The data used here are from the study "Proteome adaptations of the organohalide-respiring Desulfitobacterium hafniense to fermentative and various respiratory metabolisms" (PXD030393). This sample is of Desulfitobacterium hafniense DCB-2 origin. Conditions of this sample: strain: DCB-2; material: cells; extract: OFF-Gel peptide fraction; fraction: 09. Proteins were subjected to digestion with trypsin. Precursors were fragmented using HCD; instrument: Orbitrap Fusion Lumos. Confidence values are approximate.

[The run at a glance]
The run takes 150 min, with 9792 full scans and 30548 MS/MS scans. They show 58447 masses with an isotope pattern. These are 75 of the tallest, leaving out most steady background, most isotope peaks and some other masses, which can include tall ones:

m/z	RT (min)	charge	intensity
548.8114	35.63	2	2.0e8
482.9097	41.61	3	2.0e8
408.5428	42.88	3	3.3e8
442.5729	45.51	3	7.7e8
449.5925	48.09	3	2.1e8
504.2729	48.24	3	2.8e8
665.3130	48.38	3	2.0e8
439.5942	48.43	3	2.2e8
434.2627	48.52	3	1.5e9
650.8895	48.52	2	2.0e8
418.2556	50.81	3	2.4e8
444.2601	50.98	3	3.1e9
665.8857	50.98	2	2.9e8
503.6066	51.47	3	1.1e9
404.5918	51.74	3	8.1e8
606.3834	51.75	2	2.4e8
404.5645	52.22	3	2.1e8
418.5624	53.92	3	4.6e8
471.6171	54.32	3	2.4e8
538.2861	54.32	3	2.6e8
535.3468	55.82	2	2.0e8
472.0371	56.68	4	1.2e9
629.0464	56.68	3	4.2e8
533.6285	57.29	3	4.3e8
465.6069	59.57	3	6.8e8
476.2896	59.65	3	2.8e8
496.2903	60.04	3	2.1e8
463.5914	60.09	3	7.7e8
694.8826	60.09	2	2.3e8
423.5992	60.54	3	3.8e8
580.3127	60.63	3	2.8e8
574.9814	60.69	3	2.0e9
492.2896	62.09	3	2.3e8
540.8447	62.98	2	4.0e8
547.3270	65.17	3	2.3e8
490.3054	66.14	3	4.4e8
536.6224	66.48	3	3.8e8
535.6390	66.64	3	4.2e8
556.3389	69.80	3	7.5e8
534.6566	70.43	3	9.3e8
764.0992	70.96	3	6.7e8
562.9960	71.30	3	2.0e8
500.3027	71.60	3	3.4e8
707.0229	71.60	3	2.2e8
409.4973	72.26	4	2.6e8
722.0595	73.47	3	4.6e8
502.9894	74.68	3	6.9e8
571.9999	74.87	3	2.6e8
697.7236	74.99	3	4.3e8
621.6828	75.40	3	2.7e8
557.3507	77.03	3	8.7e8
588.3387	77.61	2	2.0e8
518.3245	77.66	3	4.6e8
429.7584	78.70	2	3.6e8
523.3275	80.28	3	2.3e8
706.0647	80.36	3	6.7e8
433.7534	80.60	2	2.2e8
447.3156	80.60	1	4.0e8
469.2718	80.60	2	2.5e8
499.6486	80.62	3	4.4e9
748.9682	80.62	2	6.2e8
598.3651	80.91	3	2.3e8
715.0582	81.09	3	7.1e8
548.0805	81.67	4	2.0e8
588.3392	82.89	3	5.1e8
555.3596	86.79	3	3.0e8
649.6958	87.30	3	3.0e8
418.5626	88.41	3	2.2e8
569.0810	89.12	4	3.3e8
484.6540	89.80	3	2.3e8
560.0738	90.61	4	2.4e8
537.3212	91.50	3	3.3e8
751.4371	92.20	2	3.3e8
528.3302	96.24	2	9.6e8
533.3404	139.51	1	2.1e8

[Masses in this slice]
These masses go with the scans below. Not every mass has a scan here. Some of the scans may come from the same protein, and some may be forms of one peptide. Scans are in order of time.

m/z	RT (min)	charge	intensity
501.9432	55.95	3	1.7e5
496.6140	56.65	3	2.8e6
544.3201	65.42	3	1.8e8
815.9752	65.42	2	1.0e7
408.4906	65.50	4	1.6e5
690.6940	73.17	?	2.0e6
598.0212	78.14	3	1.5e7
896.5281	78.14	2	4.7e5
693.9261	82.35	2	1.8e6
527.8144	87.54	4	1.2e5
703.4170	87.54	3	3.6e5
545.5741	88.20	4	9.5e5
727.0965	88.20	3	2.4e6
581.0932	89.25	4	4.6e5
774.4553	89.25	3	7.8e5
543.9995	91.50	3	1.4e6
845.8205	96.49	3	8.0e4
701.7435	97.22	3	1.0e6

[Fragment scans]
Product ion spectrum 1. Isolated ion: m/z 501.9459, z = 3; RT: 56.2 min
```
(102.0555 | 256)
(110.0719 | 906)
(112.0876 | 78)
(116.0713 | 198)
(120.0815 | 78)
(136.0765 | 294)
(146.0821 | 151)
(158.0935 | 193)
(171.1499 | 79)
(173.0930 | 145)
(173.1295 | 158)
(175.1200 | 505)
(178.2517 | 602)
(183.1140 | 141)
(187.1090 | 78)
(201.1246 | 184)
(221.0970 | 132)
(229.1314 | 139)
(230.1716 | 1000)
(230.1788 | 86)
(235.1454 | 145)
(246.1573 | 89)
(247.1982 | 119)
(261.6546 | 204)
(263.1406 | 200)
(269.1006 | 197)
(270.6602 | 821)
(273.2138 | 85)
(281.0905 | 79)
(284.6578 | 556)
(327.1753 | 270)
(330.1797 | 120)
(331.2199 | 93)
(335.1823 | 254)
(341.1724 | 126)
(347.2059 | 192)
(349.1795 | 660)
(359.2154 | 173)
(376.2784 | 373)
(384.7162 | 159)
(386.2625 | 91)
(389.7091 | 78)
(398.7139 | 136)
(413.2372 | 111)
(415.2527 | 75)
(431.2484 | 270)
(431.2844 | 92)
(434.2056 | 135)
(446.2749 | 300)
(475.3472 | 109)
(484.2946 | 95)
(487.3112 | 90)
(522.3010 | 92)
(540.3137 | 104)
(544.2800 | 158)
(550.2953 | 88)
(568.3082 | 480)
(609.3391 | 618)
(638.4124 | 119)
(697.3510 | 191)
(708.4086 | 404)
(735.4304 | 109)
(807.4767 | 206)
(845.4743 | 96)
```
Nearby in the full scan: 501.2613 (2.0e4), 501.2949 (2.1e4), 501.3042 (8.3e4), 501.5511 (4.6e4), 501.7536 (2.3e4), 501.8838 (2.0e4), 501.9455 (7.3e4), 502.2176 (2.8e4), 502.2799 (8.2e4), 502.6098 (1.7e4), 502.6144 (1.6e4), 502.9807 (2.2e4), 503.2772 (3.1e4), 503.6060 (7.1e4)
Labelled peaks: whole tag at 230.1716, imm(H) at 110.0719, b4++ at 349.1795, y5 at 609.3391, b3++ at 284.6578, y1 at 175.1200, b3 at 568.3082, y6 at 708.4086, y4 at 446.2749, imm(Y) at 136.0765, imm(E) at 102.0555, y7 at 807.4767, int VY at 263.1406, y1-NH3 at 158.0935, y3 at 347.2059, b4 at 697.3510, int VT at 201.1246, int VT-CO at 173.1295, int VY-CO at 235.1454, int TA at 173.0930, int VT-H2O at 183.1140, y2-NH3 at 229.1314, b5++ at 398.7139, y3-NH3 at 330.1797, a3 at 540.3137, y2 at 246.1573, b3-H2O at 550.2953, imm(R-NH3) at 112.0876, b5-H2O++ at 389.7091, b2 at 415.2527
Top hit: (tmt)-QGH(ox)EVVYVTAR (prob. 0.60)
From: Nucleotidase (Dhaf_0800, B8FWX7), if the peptide is right

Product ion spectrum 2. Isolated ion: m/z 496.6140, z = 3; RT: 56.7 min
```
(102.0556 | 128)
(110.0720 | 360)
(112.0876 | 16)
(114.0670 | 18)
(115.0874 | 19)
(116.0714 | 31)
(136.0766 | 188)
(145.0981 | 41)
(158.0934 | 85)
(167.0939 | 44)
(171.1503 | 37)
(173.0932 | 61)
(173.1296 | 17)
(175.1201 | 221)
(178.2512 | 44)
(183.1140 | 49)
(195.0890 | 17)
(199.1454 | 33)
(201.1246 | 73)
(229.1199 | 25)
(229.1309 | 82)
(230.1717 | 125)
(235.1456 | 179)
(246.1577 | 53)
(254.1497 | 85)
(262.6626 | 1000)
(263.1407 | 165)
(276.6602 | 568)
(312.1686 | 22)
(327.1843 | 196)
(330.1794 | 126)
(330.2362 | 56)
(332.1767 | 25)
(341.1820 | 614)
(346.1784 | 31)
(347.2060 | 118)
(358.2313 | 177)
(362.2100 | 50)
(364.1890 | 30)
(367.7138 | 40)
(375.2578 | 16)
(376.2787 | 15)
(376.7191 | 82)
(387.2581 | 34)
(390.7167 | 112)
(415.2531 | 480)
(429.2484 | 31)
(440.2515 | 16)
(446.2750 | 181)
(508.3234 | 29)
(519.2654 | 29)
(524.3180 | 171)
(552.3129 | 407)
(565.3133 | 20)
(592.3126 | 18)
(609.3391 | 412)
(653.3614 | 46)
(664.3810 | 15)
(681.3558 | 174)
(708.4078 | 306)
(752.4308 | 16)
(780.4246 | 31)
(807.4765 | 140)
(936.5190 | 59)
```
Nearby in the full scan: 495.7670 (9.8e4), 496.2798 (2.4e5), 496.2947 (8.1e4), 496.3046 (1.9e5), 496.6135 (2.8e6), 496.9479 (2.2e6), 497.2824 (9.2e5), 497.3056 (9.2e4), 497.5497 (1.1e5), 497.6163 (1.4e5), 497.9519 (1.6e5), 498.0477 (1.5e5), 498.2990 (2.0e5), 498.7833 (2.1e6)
Labelled peaks: b4++ at 341.1820, b3++ at 276.6602, b2 at 415.2531, y5 at 609.3391, b3 at 552.3129, imm(H) at 110.0720, y6 at 708.4078, y1 at 175.1201, imm(Y) at 136.0766, y4 at 446.2750, int VY-CO at 235.1456, b1 at 358.2313, b4 at 681.3558, a3 at 524.3180, int VY at 263.1407, y7 at 807.4765, imm(E) at 102.0556, y3-NH3 at 330.1794, whole tag at 230.1717, y3 at 347.2060, b5++ at 390.7167, y1-NH3 at 158.0934, y2-NH3 at 229.1309, int VT at 201.1246, int TA at 173.0932, y8 at 936.5190, a1 at 330.2362, y2 at 246.1577, int VVY at 362.2100, int VT-H2O at 183.1140, a4 at 653.3614, int GH-CO at 167.0939, int TA-CO at 145.0981, int VV-CO at 171.1503, a2 at 387.2581, int VV at 199.1454, b5 at 780.4246, y4-NH3 at 429.2484, int YVT-H2O at 346.1784, int YVT at 364.1890, int EV at 229.1199, b4-H2O++ at 332.1767, y5-NH3 at 592.3126, int GH at 195.0890, int VT-CO at 173.1296, imm(R-NH3) at 112.0876, b6++ at 440.2515, a5 at 752.4308
Top hit: (tmt)-QGHEVVYVTAR (prob. 0.99)
From: Nucleotidase (Dhaf_0800, B8FWX7)

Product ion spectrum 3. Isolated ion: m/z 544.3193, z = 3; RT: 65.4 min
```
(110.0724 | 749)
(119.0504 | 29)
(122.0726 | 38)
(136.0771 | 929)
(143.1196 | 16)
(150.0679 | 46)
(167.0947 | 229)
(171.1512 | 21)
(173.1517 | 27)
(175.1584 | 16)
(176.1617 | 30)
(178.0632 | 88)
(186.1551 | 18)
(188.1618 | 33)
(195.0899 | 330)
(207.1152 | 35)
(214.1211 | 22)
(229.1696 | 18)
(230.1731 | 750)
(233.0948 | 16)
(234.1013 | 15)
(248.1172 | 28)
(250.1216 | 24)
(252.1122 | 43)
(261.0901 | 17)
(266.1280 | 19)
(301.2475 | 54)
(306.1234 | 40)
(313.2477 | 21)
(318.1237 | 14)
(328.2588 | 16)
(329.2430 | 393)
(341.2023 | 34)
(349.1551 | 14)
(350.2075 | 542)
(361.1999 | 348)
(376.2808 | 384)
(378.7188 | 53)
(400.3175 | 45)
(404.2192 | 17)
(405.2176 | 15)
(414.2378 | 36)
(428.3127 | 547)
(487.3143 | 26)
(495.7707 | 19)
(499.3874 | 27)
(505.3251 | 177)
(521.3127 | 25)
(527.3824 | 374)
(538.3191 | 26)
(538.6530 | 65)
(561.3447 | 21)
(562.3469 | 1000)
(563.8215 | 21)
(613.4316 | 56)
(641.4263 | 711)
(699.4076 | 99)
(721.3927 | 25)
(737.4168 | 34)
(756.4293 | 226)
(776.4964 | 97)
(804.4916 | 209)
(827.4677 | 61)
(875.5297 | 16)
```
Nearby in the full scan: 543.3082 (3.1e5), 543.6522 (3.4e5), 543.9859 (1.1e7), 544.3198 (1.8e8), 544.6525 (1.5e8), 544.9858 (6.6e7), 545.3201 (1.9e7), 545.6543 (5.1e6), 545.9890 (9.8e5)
Labelled peaks: y3 at 562.3469, imm(Y) at 136.0771, whole tag at 230.1731, imm(H) at 110.0724, b4 at 641.4263, b2 at 428.3127, y4++ at 350.2075, b1 at 329.2430, y1 at 376.2808, b3 at 527.3824, int GH at 195.0899, int GH-CO at 167.0947, y5 at 756.4293, b5 at 804.4916, y2 at 505.3251, y4 at 699.4076, a5 at 776.4964, y6 at 827.4677, a4 at 613.4316, a1 at 301.2475, y5++ at 378.7188, a2 at 400.3175, int GHG at 252.1122, y6++ at 414.2378, y4-H2O++ at 341.2023, a3 at 499.3874, y2-H2O at 487.3143, prec-H2O+++ at 538.3191, int VN at 214.1211, b9++ at 563.8215, int AGH at 266.1280, y7++ at 495.7707, b6 at 875.5297, int NYA at 349.1551
Top hit: (tmt)-VVVNYAGHGEK(tmt) (prob. 0.99)
From: 3-oxoacyl-[acyl-carrier-protein] reductase (Dhaf_3817, B8FRS3)

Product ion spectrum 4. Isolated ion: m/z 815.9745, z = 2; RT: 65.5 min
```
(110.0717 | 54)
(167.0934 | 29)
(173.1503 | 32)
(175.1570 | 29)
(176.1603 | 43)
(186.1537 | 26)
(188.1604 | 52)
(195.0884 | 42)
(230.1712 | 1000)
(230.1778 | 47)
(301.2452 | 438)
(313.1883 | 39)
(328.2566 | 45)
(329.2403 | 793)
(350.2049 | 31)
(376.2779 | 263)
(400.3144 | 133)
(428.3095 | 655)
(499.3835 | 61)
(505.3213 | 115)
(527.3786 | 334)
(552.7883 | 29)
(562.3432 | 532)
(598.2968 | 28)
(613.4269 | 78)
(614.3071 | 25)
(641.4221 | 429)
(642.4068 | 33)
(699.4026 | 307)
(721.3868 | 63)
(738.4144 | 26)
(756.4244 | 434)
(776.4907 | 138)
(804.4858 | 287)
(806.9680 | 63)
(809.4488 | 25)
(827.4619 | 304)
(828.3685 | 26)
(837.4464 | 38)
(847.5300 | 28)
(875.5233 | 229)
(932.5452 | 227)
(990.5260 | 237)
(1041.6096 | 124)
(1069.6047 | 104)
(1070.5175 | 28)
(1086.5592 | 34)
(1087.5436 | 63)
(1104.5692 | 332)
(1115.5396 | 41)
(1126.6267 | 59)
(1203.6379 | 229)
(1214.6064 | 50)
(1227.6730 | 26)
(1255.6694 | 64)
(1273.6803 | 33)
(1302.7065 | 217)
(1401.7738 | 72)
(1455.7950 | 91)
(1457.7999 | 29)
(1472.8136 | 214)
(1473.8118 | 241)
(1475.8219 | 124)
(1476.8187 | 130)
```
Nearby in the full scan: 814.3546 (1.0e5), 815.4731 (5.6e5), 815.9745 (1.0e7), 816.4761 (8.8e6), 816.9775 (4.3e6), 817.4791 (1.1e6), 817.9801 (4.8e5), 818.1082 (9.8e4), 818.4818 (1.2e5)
Same neutral mass as scan 3, at another charge and at about the same time. Recurring here: scan 3's b5, b6, y1, y2, y3, y4, y5 and y6.
Labelled peaks: whole tag at 230.1712, b1 at 329.2403, b2 at 428.3095, y3 at 562.3432, a1 at 301.2452, y5 at 756.4244, b4 at 641.4221, b3 at 527.3786, y8 at 1104.5692, y4 at 699.4026, y6 at 827.4619, b5 at 804.4858, y1 at 376.2779, y7 at 990.5260, b6 at 875.5233, y9 at 1203.6379, b7 at 932.5452, y10 at 1302.7065, a5 at 776.4907, a2 at 400.3144, a8 at 1041.6096, y2 at 505.3213, b8 at 1069.6047, a4 at 613.4269, b10 at 1255.6694, prec-H2O++ at 806.9680, y8-NH3 at 1087.5436, a3 at 499.3835, b9 at 1126.6267, imm(H) at 110.0717, int GH at 195.0884, int VVN at 313.1883, y8-H2O at 1086.5592, int GH-CO at 167.0934, y8++ at 552.7883, a6 at 847.5300, a10 at 1227.6730, y5-H2O at 738.4144, y6-H2O at 809.4488
Top hit: (tmt)-VVVNYAGHGEK(tmt) (prob. 0.99)
From: 3-oxoacyl-[acyl-carrier-protein] reductase (Dhaf_3817, B8FRS3)

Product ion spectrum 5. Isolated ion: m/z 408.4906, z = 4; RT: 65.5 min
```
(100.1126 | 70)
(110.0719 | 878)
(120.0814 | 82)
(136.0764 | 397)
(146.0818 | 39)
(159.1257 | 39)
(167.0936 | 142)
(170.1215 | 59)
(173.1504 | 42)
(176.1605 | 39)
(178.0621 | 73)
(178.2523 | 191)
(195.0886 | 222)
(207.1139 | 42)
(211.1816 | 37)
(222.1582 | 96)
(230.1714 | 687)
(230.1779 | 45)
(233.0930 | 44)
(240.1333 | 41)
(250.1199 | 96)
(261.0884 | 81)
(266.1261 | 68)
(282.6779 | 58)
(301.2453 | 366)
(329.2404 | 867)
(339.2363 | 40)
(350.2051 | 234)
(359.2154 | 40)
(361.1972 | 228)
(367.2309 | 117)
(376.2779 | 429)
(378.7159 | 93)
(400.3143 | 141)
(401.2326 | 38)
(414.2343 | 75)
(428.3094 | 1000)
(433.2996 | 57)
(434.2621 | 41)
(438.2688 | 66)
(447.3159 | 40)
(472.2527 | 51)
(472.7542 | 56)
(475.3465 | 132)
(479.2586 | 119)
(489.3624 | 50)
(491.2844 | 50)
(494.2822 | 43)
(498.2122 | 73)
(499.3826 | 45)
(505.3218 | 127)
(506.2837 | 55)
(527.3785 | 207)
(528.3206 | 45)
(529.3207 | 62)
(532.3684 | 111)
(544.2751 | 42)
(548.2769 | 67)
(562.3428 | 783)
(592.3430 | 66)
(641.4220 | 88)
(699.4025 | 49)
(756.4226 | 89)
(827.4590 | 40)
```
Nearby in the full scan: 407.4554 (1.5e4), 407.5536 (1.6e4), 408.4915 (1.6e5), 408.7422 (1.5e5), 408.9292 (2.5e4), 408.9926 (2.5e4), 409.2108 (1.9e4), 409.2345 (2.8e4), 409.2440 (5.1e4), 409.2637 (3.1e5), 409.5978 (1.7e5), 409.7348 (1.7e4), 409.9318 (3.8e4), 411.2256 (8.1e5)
The same neutral mass as scan 4, at another charge and at about the same time. Recurring here: scan 4's b3, b4, y1, y2, y3, y4, y5 and y6.
Labelled peaks: b2 at 428.3094, imm(H) at 110.0719, b1 at 329.2404, y3 at 562.3428, whole tag at 230.1714, y1 at 376.2779, imm(Y) at 136.0764, a1 at 301.2453, y4++ at 350.2051, int GH at 195.0886, b3 at 527.3785, int GH-CO at 167.0936, a2 at 400.3143, y2 at 505.3218, y5++ at 378.7159, y5 at 756.4226, b4 at 641.4220, y6++ at 414.2343, int AGH at 266.1261, y4 at 699.4025, a3 at 499.3826, y8-NH3++ at 544.2751, y6 at 827.4590
Top hit: (tmt)-VVVNYAGHGEK(tmt) (prob. 0.99)
From: 3-oxoacyl-[acyl-carrier-protein] reductase (Dhaf_3817, B8FRS3)

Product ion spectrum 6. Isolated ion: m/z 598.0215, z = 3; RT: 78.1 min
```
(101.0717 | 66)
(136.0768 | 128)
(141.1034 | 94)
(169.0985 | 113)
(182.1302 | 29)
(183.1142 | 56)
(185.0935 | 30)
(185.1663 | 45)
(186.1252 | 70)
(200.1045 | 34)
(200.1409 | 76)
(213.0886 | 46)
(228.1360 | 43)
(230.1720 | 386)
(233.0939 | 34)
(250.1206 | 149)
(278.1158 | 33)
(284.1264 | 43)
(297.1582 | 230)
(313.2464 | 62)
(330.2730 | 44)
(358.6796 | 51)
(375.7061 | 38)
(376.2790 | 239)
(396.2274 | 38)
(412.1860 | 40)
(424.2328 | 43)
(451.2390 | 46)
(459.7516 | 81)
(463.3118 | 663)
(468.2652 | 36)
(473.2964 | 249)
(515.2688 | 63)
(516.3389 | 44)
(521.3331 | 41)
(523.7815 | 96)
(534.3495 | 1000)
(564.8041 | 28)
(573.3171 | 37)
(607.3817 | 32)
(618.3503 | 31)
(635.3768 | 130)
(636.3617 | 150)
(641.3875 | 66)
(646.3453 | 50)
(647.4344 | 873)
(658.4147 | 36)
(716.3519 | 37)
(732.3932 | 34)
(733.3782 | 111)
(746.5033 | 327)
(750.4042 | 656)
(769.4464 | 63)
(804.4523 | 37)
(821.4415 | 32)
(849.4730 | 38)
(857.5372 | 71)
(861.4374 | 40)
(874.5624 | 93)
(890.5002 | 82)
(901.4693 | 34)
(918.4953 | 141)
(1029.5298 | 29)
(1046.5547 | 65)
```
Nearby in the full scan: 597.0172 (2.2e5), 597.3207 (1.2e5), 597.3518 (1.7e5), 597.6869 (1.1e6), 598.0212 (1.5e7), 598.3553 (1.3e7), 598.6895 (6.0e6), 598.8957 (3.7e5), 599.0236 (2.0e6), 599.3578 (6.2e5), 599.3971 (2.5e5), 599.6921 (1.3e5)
Labelled peaks: y3 at 534.3495, y4 at 647.4344, y2 at 463.3118, b4 at 750.4042, whole tag at 230.1720, y5 at 746.5033, int K(tmt)D at 473.2964, y1 at 376.2790, int PAQ at 297.1582, int YK(tmt)D at 636.3617, a2 at 250.1206, b6 at 918.4953, b3 at 635.3768, imm(Y) at 136.0768, int PA at 169.0985, b4-NH3 at 733.3782, b7++ at 523.7815, int PA-CO at 141.1034, y6 at 874.5624, a6 at 890.5002, b6++ at 459.7516, int QV-CO at 200.1409, y6-NH3 at 857.5372, imm(Q) at 101.0717, int K(tmt)DPA at 641.3875, b7 at 1046.5547, b7-NH3++ at 515.2688, int DP at 213.0886, b6-NH3++ at 451.2390, y3-H2O at 516.3389, int DPA at 284.1264, b5++ at 424.2328, int QV at 228.1360, int YK(tmt) at 521.3331, int DPAQ at 412.1860, b4++ at 375.7061, int PAQV at 396.2274, b8++ at 573.3171, b6-NH3 at 901.4693, int AQ at 200.1045, b4-H2O at 732.3932, b2 at 278.1158, a3 at 607.3817, b3-NH3 at 618.3503, int DP-CO at 185.0935, b7-NH3 at 1029.5298, b8-NH3++ at 564.8041
Top hit: NYK(tmt)DPAQVLASK(tmt) (prob. 0.99)
From: Uncharacterized protein (Dhaf_3720, B8FRH6)

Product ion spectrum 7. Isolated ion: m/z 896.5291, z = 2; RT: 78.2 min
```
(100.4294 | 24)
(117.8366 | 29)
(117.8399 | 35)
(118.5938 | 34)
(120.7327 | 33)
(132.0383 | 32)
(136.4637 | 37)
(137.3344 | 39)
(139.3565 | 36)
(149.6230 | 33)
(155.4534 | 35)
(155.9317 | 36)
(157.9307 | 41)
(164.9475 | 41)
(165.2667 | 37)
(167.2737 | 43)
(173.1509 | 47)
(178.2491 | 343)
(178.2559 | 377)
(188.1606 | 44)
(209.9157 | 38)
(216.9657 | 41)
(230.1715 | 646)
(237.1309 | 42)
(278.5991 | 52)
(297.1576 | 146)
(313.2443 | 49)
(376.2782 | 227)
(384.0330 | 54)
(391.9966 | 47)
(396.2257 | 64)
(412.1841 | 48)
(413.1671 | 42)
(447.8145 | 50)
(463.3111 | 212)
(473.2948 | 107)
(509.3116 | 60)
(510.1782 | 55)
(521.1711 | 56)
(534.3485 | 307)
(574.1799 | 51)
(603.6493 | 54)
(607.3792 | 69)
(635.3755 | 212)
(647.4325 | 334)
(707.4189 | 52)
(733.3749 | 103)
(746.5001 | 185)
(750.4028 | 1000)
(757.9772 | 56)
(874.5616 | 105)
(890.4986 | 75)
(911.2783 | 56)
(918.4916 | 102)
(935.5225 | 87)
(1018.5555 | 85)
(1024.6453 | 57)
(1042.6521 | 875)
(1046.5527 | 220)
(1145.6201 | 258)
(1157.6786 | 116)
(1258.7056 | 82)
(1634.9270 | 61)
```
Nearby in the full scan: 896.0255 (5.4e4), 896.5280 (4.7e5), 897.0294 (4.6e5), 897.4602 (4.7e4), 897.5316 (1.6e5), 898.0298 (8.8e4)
The same neutral mass as scan 6, in a different charge state and at about the same time. Shared peaks include that scan's b6, b7, y1, y2, y3, y4, y5 and y6.
Labelled peaks: b4 at 750.4028, y8 at 1042.6521, whole tag at 230.1715, y4 at 647.4325, y3 at 534.3485, b8 at 1145.6201, y1 at 376.2782, b7 at 1046.5527, y2 at 463.3111, b3 at 635.3755, y5 at 746.5001, int PAQ at 297.1576, y9 at 1157.6786, int K(tmt)D at 473.2948, y6 at 874.5616, b4-NH3 at 733.3749, b6 at 918.4916, a7 at 1018.5555, b9 at 1258.7056, a6 at 890.4986, a3 at 607.3792, int PAQV at 396.2257, int PAQVL at 509.3116, y8-H2O at 1024.6453, y10++ at 757.9772, int DPAQ at 412.1841
Top hit: NYK(tmt)DPAQVLASK(tmt) (prob. 0.99)
From: Uncharacterized protein (Dhaf_3720, B8FRH6)

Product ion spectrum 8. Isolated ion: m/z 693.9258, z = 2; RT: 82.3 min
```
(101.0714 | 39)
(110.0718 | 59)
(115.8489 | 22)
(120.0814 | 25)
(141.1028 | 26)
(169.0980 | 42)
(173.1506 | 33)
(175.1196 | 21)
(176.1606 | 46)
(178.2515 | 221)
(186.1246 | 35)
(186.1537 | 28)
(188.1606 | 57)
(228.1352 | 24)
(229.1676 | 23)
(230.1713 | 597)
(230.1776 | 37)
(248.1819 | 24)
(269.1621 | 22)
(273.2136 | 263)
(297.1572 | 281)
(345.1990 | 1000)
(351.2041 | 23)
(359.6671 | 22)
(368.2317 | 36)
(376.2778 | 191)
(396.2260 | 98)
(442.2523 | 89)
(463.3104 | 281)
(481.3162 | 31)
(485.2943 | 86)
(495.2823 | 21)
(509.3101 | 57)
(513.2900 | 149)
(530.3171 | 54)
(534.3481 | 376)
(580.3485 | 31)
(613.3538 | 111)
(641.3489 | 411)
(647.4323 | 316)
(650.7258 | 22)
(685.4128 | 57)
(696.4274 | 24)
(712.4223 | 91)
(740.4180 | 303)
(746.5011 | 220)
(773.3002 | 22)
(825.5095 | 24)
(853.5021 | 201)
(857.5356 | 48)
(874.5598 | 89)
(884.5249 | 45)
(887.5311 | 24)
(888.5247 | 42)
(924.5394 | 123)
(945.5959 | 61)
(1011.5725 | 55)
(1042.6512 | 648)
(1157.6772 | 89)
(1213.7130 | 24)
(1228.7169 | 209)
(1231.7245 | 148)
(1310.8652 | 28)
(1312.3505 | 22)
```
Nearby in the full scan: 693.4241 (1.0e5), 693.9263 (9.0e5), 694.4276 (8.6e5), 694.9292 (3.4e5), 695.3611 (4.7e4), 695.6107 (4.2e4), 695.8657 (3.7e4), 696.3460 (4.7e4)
Compared with scan 6, this peptide measures about 405.21 Da lighter. Recurring here: that scan's y1, y2, y3, y4, y5 and y6. Moved by the same mass: that scan's b4 to 345.1990 (b1 here), b6 to 513.2900 (b3 here), b7 to 641.3489 (b4 here).
Labelled peaks: b1 at 345.1990, y8 at 1042.6512, whole tag at 230.1713, b4 at 641.3489, y3 at 534.3481, y4 at 647.4323, b5 at 740.4180, int PAQ at 297.1572, y2 at 463.3104, y5 at 746.5011, b6 at 853.5021, y1 at 376.2778, b3 at 513.2900, b7 at 924.5394, a4 at 613.3538, int PAQV at 396.2260, a5 at 712.4223, b2 at 442.2523, y6 at 874.5598, a3 at 485.2943, y7 at 945.5959, int PAQVL at 509.3101, prec-NH3++ at 685.4128, b8 at 1011.5725, y6-NH3 at 857.5356, int PA at 169.0980, imm(Q) at 101.0714, int PAQVLA at 580.3485, int PA-CO at 141.1028, int QV at 228.1352, a6 at 825.5095, b3-H2O at 495.2823
Top hit: (tmt)-DPAQVLASK(tmt) (prob. 0.99)
From: Uncharacterized protein (Dhaf_3720, B8FRH6)

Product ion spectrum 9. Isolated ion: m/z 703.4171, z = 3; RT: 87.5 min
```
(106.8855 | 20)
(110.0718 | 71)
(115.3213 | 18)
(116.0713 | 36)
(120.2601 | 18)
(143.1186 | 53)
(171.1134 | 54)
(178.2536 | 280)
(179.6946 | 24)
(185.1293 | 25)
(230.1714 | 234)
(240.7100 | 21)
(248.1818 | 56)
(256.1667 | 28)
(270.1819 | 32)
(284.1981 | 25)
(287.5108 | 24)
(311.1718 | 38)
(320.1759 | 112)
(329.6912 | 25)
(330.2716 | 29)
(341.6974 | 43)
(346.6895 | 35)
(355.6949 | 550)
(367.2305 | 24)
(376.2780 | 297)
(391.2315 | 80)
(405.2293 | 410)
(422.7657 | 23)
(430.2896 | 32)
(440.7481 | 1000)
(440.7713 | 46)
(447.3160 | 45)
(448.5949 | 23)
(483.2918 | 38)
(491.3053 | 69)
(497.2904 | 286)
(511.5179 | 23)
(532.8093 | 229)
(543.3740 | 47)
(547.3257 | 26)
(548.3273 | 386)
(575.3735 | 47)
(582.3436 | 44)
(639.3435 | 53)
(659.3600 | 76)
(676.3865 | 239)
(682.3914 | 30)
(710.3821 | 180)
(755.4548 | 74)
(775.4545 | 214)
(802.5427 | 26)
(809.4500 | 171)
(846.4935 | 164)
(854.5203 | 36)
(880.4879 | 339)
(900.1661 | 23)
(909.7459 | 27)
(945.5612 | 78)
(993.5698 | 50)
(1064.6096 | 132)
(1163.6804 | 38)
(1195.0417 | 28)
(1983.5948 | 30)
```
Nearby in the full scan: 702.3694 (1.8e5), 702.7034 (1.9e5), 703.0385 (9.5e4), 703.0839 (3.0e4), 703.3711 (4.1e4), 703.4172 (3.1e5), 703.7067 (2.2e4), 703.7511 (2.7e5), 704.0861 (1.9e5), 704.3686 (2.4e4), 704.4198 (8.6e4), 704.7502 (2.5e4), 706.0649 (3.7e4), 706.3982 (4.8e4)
Labelled peaks: b7++ at 440.7481, b5++ at 355.6949, b6++ at 405.2293, y3 at 548.3273, b7 at 880.4879, y1 at 376.2780, b8++ at 497.2904, y4 at 676.3865, whole tag at 230.1714, b9++ at 532.8093, y5 at 775.4545, b5 at 710.3821, b6 at 809.4500, y6 at 846.4935, b9 at 1064.6096, b4++ at 320.1759, y7 at 945.5612, y4-NH3 at 659.3600, imm(H) at 110.0718, y2 at 491.3053, int AV at 171.1134, b4 at 639.3435, int AV-CO at 143.1186, b8 at 993.5698, b10++ at 582.3436, b10 at 1163.6804, b4-H2O++ at 311.1718, b5-H2O++ at 346.6895, int AVV at 270.1819, a5 at 682.3914, int AIA at 256.1667, int AI at 185.1293, y4-H2O++ at 329.6912, int VAI at 284.1981, b1 at 367.2305
Top hit: (tmt)-HGTNAVAIAVVAVQGDK(tmt) (prob. 0.99)
From: Uncharacterized protein (Dhaf_3720, B8FRH6)

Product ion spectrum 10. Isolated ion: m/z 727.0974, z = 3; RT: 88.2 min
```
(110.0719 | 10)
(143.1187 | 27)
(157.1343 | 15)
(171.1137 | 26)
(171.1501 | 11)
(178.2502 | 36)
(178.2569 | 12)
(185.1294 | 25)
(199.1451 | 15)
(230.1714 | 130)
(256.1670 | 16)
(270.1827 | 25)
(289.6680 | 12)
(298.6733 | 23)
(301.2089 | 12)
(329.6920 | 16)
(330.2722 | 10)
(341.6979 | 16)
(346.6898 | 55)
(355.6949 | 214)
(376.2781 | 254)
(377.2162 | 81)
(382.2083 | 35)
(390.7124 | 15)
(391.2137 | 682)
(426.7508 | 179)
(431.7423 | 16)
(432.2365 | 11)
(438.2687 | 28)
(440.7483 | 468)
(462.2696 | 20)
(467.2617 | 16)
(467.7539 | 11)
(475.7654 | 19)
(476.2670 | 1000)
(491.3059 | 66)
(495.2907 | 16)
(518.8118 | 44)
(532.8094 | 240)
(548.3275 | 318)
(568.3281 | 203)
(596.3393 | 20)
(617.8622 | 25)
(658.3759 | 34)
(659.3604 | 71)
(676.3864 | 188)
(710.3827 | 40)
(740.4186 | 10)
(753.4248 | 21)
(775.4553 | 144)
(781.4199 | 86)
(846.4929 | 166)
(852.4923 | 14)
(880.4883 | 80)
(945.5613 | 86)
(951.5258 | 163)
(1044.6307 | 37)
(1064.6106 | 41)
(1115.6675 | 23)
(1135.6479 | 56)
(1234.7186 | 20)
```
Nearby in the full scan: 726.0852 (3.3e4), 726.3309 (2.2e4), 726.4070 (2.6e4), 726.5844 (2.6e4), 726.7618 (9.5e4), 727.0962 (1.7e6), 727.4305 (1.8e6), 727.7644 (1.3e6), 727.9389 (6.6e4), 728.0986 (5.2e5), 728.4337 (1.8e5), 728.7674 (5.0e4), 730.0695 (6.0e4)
Against scan 9, this peptide measures about 71.04 Da heavier. Recurring here: that scan's y1, y2, y3, y4, y5, y6 and y7. Shifted by that mass, divided by the ion's charge: scan 9's b1 to 438.2687 (b2 here), b4 to 710.3827 (b5 here), b4++ to 355.6949 (b5++ here), b5 to 781.4199 (b6 here), b5++ to 391.2137 (b6++ here).
Labelled peaks: b8++ at 476.2670, b6++ at 391.2137, b7++ at 440.7483, y3 at 548.3275, y1 at 376.2781, b9++ at 532.8094, b5++ at 355.6949, b10++ at 568.3281, y4 at 676.3864, y6 at 846.4929, b8 at 951.5258, y5 at 775.4553, whole tag at 230.1714, y7 at 945.5613, b6 at 781.4199, b7 at 880.4883, y4-NH3 at 659.3604, y2 at 491.3059, b10 at 1135.6479, b5-H2O++ at 346.6898, b9 at 1064.6106, b5 at 710.3827, y8 at 1044.6307, b6-H2O++ at 382.2083, y4-H2O at 658.3759, b2 at 438.2687, int AV-CO at 143.1187, int AV at 171.1137, int AVV at 270.1827, b11++ at 617.8622, int AI at 185.1294, y9 at 1115.6675, b4++ at 298.6733, a6 at 753.4248, b11 at 1234.7186, b4 at 596.3393, int AIA at 256.1670, b7-H2O++ at 431.7423, y4-H2O++ at 329.6920, b3 at 495.2907, b8-H2O++ at 467.2617, int VV at 199.1451, int AI-CO at 157.1343, a7 at 852.4923, b1 at 301.2089, b4-H2O++ at 289.6680, b7-NH3++ at 432.2365, int VV-CO at 171.1501, b8-NH3++ at 467.7539, imm(H) at 110.0719
Top hit: (tmt)-AHGTNAVAIAVVAVQGDK(tmt) (prob. 0.99)
From: Uncharacterized protein (Dhaf_3720, B8FRH6)

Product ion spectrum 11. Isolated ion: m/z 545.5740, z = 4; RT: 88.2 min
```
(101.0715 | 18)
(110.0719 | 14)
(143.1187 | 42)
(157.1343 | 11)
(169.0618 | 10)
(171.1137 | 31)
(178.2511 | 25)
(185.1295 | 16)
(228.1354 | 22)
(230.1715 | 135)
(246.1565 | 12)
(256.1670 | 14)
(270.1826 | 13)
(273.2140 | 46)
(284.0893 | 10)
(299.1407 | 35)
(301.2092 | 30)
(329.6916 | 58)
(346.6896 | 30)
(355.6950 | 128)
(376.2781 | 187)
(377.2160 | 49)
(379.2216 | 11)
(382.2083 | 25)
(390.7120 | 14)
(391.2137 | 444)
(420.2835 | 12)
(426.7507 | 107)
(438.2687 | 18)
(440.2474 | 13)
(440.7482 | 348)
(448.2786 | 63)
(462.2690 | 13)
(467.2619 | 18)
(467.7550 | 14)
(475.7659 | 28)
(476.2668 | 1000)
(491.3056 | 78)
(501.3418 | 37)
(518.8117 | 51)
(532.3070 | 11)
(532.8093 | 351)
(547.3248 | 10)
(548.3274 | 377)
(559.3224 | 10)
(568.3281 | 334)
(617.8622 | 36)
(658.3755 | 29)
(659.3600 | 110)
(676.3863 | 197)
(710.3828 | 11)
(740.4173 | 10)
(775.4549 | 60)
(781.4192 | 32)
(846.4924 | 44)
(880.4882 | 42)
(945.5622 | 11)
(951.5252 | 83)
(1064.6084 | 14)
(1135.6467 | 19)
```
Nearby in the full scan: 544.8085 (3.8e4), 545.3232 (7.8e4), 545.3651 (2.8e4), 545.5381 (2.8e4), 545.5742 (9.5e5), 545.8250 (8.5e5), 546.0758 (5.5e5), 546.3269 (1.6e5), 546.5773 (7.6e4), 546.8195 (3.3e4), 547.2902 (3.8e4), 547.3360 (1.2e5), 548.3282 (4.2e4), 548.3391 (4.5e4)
Same neutral mass as scan 10, at another charge and at about the same time. Recurring here: that scan's b11++, y1, y2, y3, y4, y5, y6 and y7.
Labelled peaks: b8++ at 476.2668, b6++ at 391.2137, y3 at 548.3274, b9++ at 532.8093, b7++ at 440.7482, b10++ at 568.3281, y4 at 676.3863, y1 at 376.2781, whole tag at 230.1715, b5++ at 355.6950, y4-NH3 at 659.3600, b8 at 951.5252, y2 at 491.3056, y5 at 775.4549, y4-H2O++ at 329.6916, a1 at 273.2140, y6 at 846.4924, b7 at 880.4882, int AV-CO at 143.1187, b11++ at 617.8622, b6 at 781.4192, int AV at 171.1137, b5-H2O++ at 346.6896, b1 at 301.2092, y4-H2O at 658.3755, b6-H2O++ at 382.2083, int VQ at 228.1354, b10 at 1135.6467, b8-H2O++ at 467.2619, imm(Q) at 101.0715, b2 at 438.2687, int AI at 185.1295, b9 at 1064.6084, int AIA at 256.1670, b8-NH3++ at 467.7550, imm(H) at 110.0719, int AVV at 270.1826, y2++ at 246.1565, b5 at 710.3828, y5-H2O++ at 379.2216, y7 at 945.5622, int AI-CO at 157.1343, b10-H2O++ at 559.3224
Top hit: (tmt)-AHGTNAVAIAVVAVQGDK(tmt) (prob. 0.99)
From: Uncharacterized protein (Dhaf_3720, B8FRH6)

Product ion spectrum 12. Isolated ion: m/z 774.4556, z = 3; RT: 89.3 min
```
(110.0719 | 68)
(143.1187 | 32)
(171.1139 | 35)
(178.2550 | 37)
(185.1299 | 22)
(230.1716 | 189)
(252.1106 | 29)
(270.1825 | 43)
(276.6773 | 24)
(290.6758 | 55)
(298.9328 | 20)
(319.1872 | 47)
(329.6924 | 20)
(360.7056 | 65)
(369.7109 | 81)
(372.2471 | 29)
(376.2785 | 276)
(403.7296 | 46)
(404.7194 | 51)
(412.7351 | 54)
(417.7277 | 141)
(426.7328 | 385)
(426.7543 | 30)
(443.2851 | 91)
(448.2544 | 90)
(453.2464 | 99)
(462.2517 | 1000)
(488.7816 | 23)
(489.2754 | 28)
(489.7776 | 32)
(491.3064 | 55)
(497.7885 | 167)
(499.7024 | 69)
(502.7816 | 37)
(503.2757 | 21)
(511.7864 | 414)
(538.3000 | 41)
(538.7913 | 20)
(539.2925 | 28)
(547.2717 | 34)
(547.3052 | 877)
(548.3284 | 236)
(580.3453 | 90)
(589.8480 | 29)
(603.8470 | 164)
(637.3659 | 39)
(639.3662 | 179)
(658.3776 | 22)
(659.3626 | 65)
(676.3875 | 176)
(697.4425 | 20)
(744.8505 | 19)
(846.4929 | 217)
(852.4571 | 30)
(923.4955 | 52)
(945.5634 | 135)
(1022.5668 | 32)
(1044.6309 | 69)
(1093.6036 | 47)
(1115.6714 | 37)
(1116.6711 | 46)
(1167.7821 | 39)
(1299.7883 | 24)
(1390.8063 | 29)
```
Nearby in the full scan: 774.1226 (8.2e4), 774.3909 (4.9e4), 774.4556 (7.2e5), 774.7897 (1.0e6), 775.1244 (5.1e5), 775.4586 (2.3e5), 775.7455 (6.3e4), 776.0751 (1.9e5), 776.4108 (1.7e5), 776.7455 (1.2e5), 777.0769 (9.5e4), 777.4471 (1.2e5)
Against scan 10, this peptide measures about 142.07 Da heavier. The peaks in common include scan 10's y1, y2, y3, y4, y6, y7, y8 and y9. Moved by the same mass, divided by the ion's charge: that scan's b1 to 443.2851 (b3 here), b2 to 580.3453 (b4 here), b3 to 637.3659 (b5 here), b4++ to 369.7109 (b6++ here), b5 to 852.4571 (b7 here).
Labelled peaks: b8++ at 462.2517, b10++ at 547.3052, b9++ at 511.7864, b7++ at 426.7328, y1 at 376.2785, y3 at 548.3284, y6 at 846.4929, whole tag at 230.1716, b12++ at 639.3662, y4 at 676.3875, b11++ at 603.8470, b7-H2O++ at 417.7277, y7 at 945.5634, b8-H2O++ at 453.2464, b3 at 443.2851, b4 at 580.3453, b6++ at 369.7109, y8 at 1044.6309, imm(H) at 110.0719, y4-NH3 at 659.3626, b6-H2O++ at 360.7056, y2 at 491.3064, b4++ at 290.6758, b8 at 923.4955, b10 at 1093.6036, b5++ at 319.1872, y9 iso1 at 1116.6711, int AVV at 270.1825, b10-H2O++ at 538.3000, b5 at 637.3659, y9 at 1115.6714, b9-H2O++ at 502.7816, int AV at 171.1139, int AV-CO at 143.1187, b9 at 1022.5668, b7 at 852.4571, b2 at 372.2471, y11 at 1299.7883, int AI at 185.1299, y4-H2O at 658.3776, b9-NH3++ at 503.2757, y4-H2O++ at 329.6924, b10-NH3++ at 538.7913
Top hit: (tmt)-AAAHGTNAVAIAVVAVQGDK(tmt) (prob. 0.99)
From: Uncharacterized protein (Dhaf_3720, B8FRH6)

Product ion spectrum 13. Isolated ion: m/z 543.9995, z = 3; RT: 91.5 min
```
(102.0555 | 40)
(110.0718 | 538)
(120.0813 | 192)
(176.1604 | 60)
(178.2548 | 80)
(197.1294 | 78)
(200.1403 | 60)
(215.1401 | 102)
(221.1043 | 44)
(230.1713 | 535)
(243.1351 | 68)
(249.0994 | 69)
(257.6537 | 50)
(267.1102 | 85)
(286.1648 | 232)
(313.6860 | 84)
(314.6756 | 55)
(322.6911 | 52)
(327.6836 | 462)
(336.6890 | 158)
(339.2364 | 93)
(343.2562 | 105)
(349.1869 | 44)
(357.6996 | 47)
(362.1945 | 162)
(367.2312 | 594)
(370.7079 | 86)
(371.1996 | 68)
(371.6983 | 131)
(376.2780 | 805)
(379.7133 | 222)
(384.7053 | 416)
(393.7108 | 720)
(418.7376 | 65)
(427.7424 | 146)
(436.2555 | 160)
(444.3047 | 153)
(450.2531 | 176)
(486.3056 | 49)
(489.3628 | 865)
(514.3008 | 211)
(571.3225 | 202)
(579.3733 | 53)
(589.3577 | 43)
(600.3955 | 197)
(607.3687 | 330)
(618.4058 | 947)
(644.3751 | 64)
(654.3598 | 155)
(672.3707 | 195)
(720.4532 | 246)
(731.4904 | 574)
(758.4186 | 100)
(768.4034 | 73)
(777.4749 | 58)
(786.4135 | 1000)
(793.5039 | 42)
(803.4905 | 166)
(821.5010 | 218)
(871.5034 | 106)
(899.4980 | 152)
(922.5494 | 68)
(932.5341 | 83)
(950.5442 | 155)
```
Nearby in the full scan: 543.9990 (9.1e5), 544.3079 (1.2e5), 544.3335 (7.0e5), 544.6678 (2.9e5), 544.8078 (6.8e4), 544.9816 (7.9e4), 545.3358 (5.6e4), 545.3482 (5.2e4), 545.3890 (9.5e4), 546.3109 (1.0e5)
Labelled peaks: b5 at 786.4135, y3 at 618.4058, y2 at 489.3628, y1 at 376.2780, b5++ at 393.7108, b1 at 367.2312, y4 at 731.4904, imm(H) at 110.0718, whole tag at 230.1713, b4-H2O++ at 327.6836, b5-H2O++ at 384.7053, b3++ at 286.1648, b2 at 514.3008, b3 at 571.3225, y3-H2O at 600.3955, b4 at 672.3707, imm(F) at 120.0813, b6++ at 450.2531, b4++ at 336.6890, b4-H2O at 654.3598, b6 at 899.4980, a6 at 871.5034, int LE-CO at 215.1401, a5 at 758.4186, a1 at 339.2364, b5-H2O at 768.4034, int LE at 243.1351, a4 at 644.3751, b2++ at 257.6537, a2 at 486.3056, imm(E) at 102.0555
Top hit: (tmt)-HFGTNILELK(tmt) (prob. 0.99)
From: Nucleotidase (Dhaf_0800, B8FWX7)

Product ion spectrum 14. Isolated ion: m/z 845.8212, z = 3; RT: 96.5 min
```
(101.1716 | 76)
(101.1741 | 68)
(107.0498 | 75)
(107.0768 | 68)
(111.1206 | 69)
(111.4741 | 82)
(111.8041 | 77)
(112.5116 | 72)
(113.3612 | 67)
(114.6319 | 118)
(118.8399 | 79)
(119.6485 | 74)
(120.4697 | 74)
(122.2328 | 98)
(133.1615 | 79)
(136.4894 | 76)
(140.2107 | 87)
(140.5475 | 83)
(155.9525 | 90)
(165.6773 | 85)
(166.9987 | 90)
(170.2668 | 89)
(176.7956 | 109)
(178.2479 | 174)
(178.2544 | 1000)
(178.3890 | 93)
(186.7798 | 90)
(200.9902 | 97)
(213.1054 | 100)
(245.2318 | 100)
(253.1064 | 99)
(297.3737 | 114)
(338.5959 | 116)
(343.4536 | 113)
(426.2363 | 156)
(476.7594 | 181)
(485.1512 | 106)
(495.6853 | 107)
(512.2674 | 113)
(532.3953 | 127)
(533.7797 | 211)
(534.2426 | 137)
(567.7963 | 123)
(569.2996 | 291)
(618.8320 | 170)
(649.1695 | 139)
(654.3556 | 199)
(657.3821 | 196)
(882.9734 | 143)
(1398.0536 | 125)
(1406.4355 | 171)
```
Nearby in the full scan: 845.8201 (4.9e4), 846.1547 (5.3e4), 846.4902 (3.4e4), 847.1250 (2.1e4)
Compared with scan 12, this peptide measures about 214.10 Da heavier. Moved by the same mass, divided by the ion's charge: scan 12's b3 to 657.3821 (b5 here), b5++ to 426.2363 (b7++ here), b6++ to 476.7594 (b8++ here), b7++ to 533.7797 (b9++ here), b8++ to 569.2996 (b10++ here).
Labelled peaks: b10++ at 569.2996, b9++ at 533.7797, b12++ at 654.3556, b5 at 657.3821, b8++ at 476.7594, b11++ at 618.8320, b7++ at 426.2363
Top hit: (tmt)-VDAAAHGTNAVAIAVVAVQGDK(tmt) (prob. 0.90)
From: Uncharacterized protein (Dhaf_3720, B8FRH6)

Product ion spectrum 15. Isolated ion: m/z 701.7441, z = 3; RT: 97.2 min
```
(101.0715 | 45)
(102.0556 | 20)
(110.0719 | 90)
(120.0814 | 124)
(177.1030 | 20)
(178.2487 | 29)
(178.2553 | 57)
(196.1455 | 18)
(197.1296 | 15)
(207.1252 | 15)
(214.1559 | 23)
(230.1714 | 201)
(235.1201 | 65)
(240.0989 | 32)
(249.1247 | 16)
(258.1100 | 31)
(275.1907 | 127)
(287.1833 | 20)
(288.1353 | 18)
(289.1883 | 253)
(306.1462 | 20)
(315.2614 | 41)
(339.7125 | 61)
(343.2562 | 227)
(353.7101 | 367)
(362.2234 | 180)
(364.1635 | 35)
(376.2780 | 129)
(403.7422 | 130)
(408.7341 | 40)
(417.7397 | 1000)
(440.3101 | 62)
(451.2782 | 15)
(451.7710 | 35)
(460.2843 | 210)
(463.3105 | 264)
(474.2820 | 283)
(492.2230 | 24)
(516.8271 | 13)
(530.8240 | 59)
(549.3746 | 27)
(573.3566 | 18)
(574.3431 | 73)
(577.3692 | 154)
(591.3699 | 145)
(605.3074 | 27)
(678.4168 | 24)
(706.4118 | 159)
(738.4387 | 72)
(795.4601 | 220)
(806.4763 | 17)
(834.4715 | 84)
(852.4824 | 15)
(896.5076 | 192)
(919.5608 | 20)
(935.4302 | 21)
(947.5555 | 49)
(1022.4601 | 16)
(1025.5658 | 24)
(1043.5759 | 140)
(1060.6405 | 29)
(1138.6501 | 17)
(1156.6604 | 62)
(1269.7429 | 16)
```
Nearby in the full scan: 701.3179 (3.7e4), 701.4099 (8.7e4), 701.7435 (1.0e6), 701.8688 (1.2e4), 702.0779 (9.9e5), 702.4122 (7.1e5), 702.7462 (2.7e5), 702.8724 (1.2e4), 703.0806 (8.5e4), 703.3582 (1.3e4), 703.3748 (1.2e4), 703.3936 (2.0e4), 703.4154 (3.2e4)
Labelled peaks: b5++ at 417.7397, b4++ at 353.7101, b6++ at 474.2820, y2 at 463.3105, b3++ at 289.1883, b1 at 343.2562, y5 at 795.4601, whole tag at 230.1714, y6 at 896.5076, b4 at 706.4118, b3 at 577.3692, y3 at 591.3699, y7 at 1043.5759, y1 at 376.2780, imm(F) at 120.0814, imm(H) at 110.0719, b5 at 834.4715, y3-NH3 at 574.3431, y4 at 738.4387, int PH at 235.1201, y8 at 1156.6604, b2 at 440.3101, b7++ at 530.8240, b6 at 947.5555, imm(Q) at 101.0715, a1 at 315.2614, b5-H2O++ at 408.7341, int PHE at 364.1635, int EQ-H2O at 240.0989, int EQ at 258.1100, b7 at 1060.6405, int PHEQI at 605.3074, a3 at 549.3746, int PHEQ at 492.2230, y7-H2O at 1025.5658, a4 at 678.4168, imm(E) at 102.0556, a6 at 919.5608, y3-H2O++ at 287.1833, int FTG at 306.1462, int FTG-H2O at 288.1353, y3-H2O at 573.3566, a5 at 806.4763, y8-H2O at 1138.6501, int FT at 249.1247, y9 at 1269.7429, int PH-CO at 207.1252
Top hit: (tmt)-IPHEQILFTGFQSK(tmt) (prob. 0.99)
From: Nucleotidase (Dhaf_0800, B8FWX7)

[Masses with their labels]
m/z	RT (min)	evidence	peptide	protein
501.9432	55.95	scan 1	(tmt)-QGH(ox)EVVYVTAR (uncertain)	Nucleotidase (B8FWX7), if the peptide is right
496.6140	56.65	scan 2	(tmt)-QGHEVVYVTAR	Nucleotidase (B8FWX7)
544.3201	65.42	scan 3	(tmt)-VVVNYAGHGEK(tmt)	3-oxoacyl-[acyl-carrier-protein] reductase (B8FRS3)
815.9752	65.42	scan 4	(tmt)-VVVNYAGHGEK(tmt)	3-oxoacyl-[acyl-carrier-protein] reductase (B8FRS3)
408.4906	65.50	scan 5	(tmt)-VVVNYAGHGEK(tmt)	3-oxoacyl-[acyl-carrier-protein] reductase (B8FRS3)
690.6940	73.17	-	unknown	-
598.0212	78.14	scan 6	NYK(tmt)DPAQVLASK(tmt)	Uncharacterized protein (B8FRH6)
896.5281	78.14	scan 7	NYK(tmt)DPAQVLASK(tmt)	Uncharacterized protein (B8FRH6)
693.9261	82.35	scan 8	(tmt)-DPAQVLASK(tmt)	Uncharacterized protein (B8FRH6)
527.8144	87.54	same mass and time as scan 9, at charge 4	(tmt)-HGTNAVAIAVVAVQGDK(tmt)	Uncharacterized protein (B8FRH6)
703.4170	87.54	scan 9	(tmt)-HGTNAVAIAVVAVQGDK(tmt)	Uncharacterized protein (B8FRH6)
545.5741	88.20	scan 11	(tmt)-AHGTNAVAIAVVAVQGDK(tmt)	Uncharacterized protein (B8FRH6)
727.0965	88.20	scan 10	(tmt)-AHGTNAVAIAVVAVQGDK(tmt)	Uncharacterized protein (B8FRH6)
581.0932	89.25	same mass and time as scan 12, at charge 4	(tmt)-AAAHGTNAVAIAVVAVQGDK(tmt)	Uncharacterized protein (B8FRH6)
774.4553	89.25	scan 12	(tmt)-AAAHGTNAVAIAVVAVQGDK(tmt)	Uncharacterized protein (B8FRH6)
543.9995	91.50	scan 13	(tmt)-HFGTNILELK(tmt)	Nucleotidase (B8FWX7)
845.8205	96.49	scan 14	(tmt)-VDAAAHGTNAVAIAVVAVQGDK(tmt)	Uncharacterized protein (B8FRH6)
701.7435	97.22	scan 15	(tmt)-IPHEQILFTGFQSK(tmt)	Nucleotidase (B8FWX7)

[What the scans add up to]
- Scans 2, 13 and 15: 3 peptides of Nucleotidase (Dhaf_0800, B8FWX7). These scans cover residues 25-34, 80-90 and 107-120 of its 191 residues. Scan 1 may belong here too.
- Scans 6, 7, 8, 9, 10, 11, 12 and 14: 6 peptides of Uncharacterized protein (Dhaf_3720, B8FRH6). These scans cover residues 41-62 and 92-103 of its 183 residues.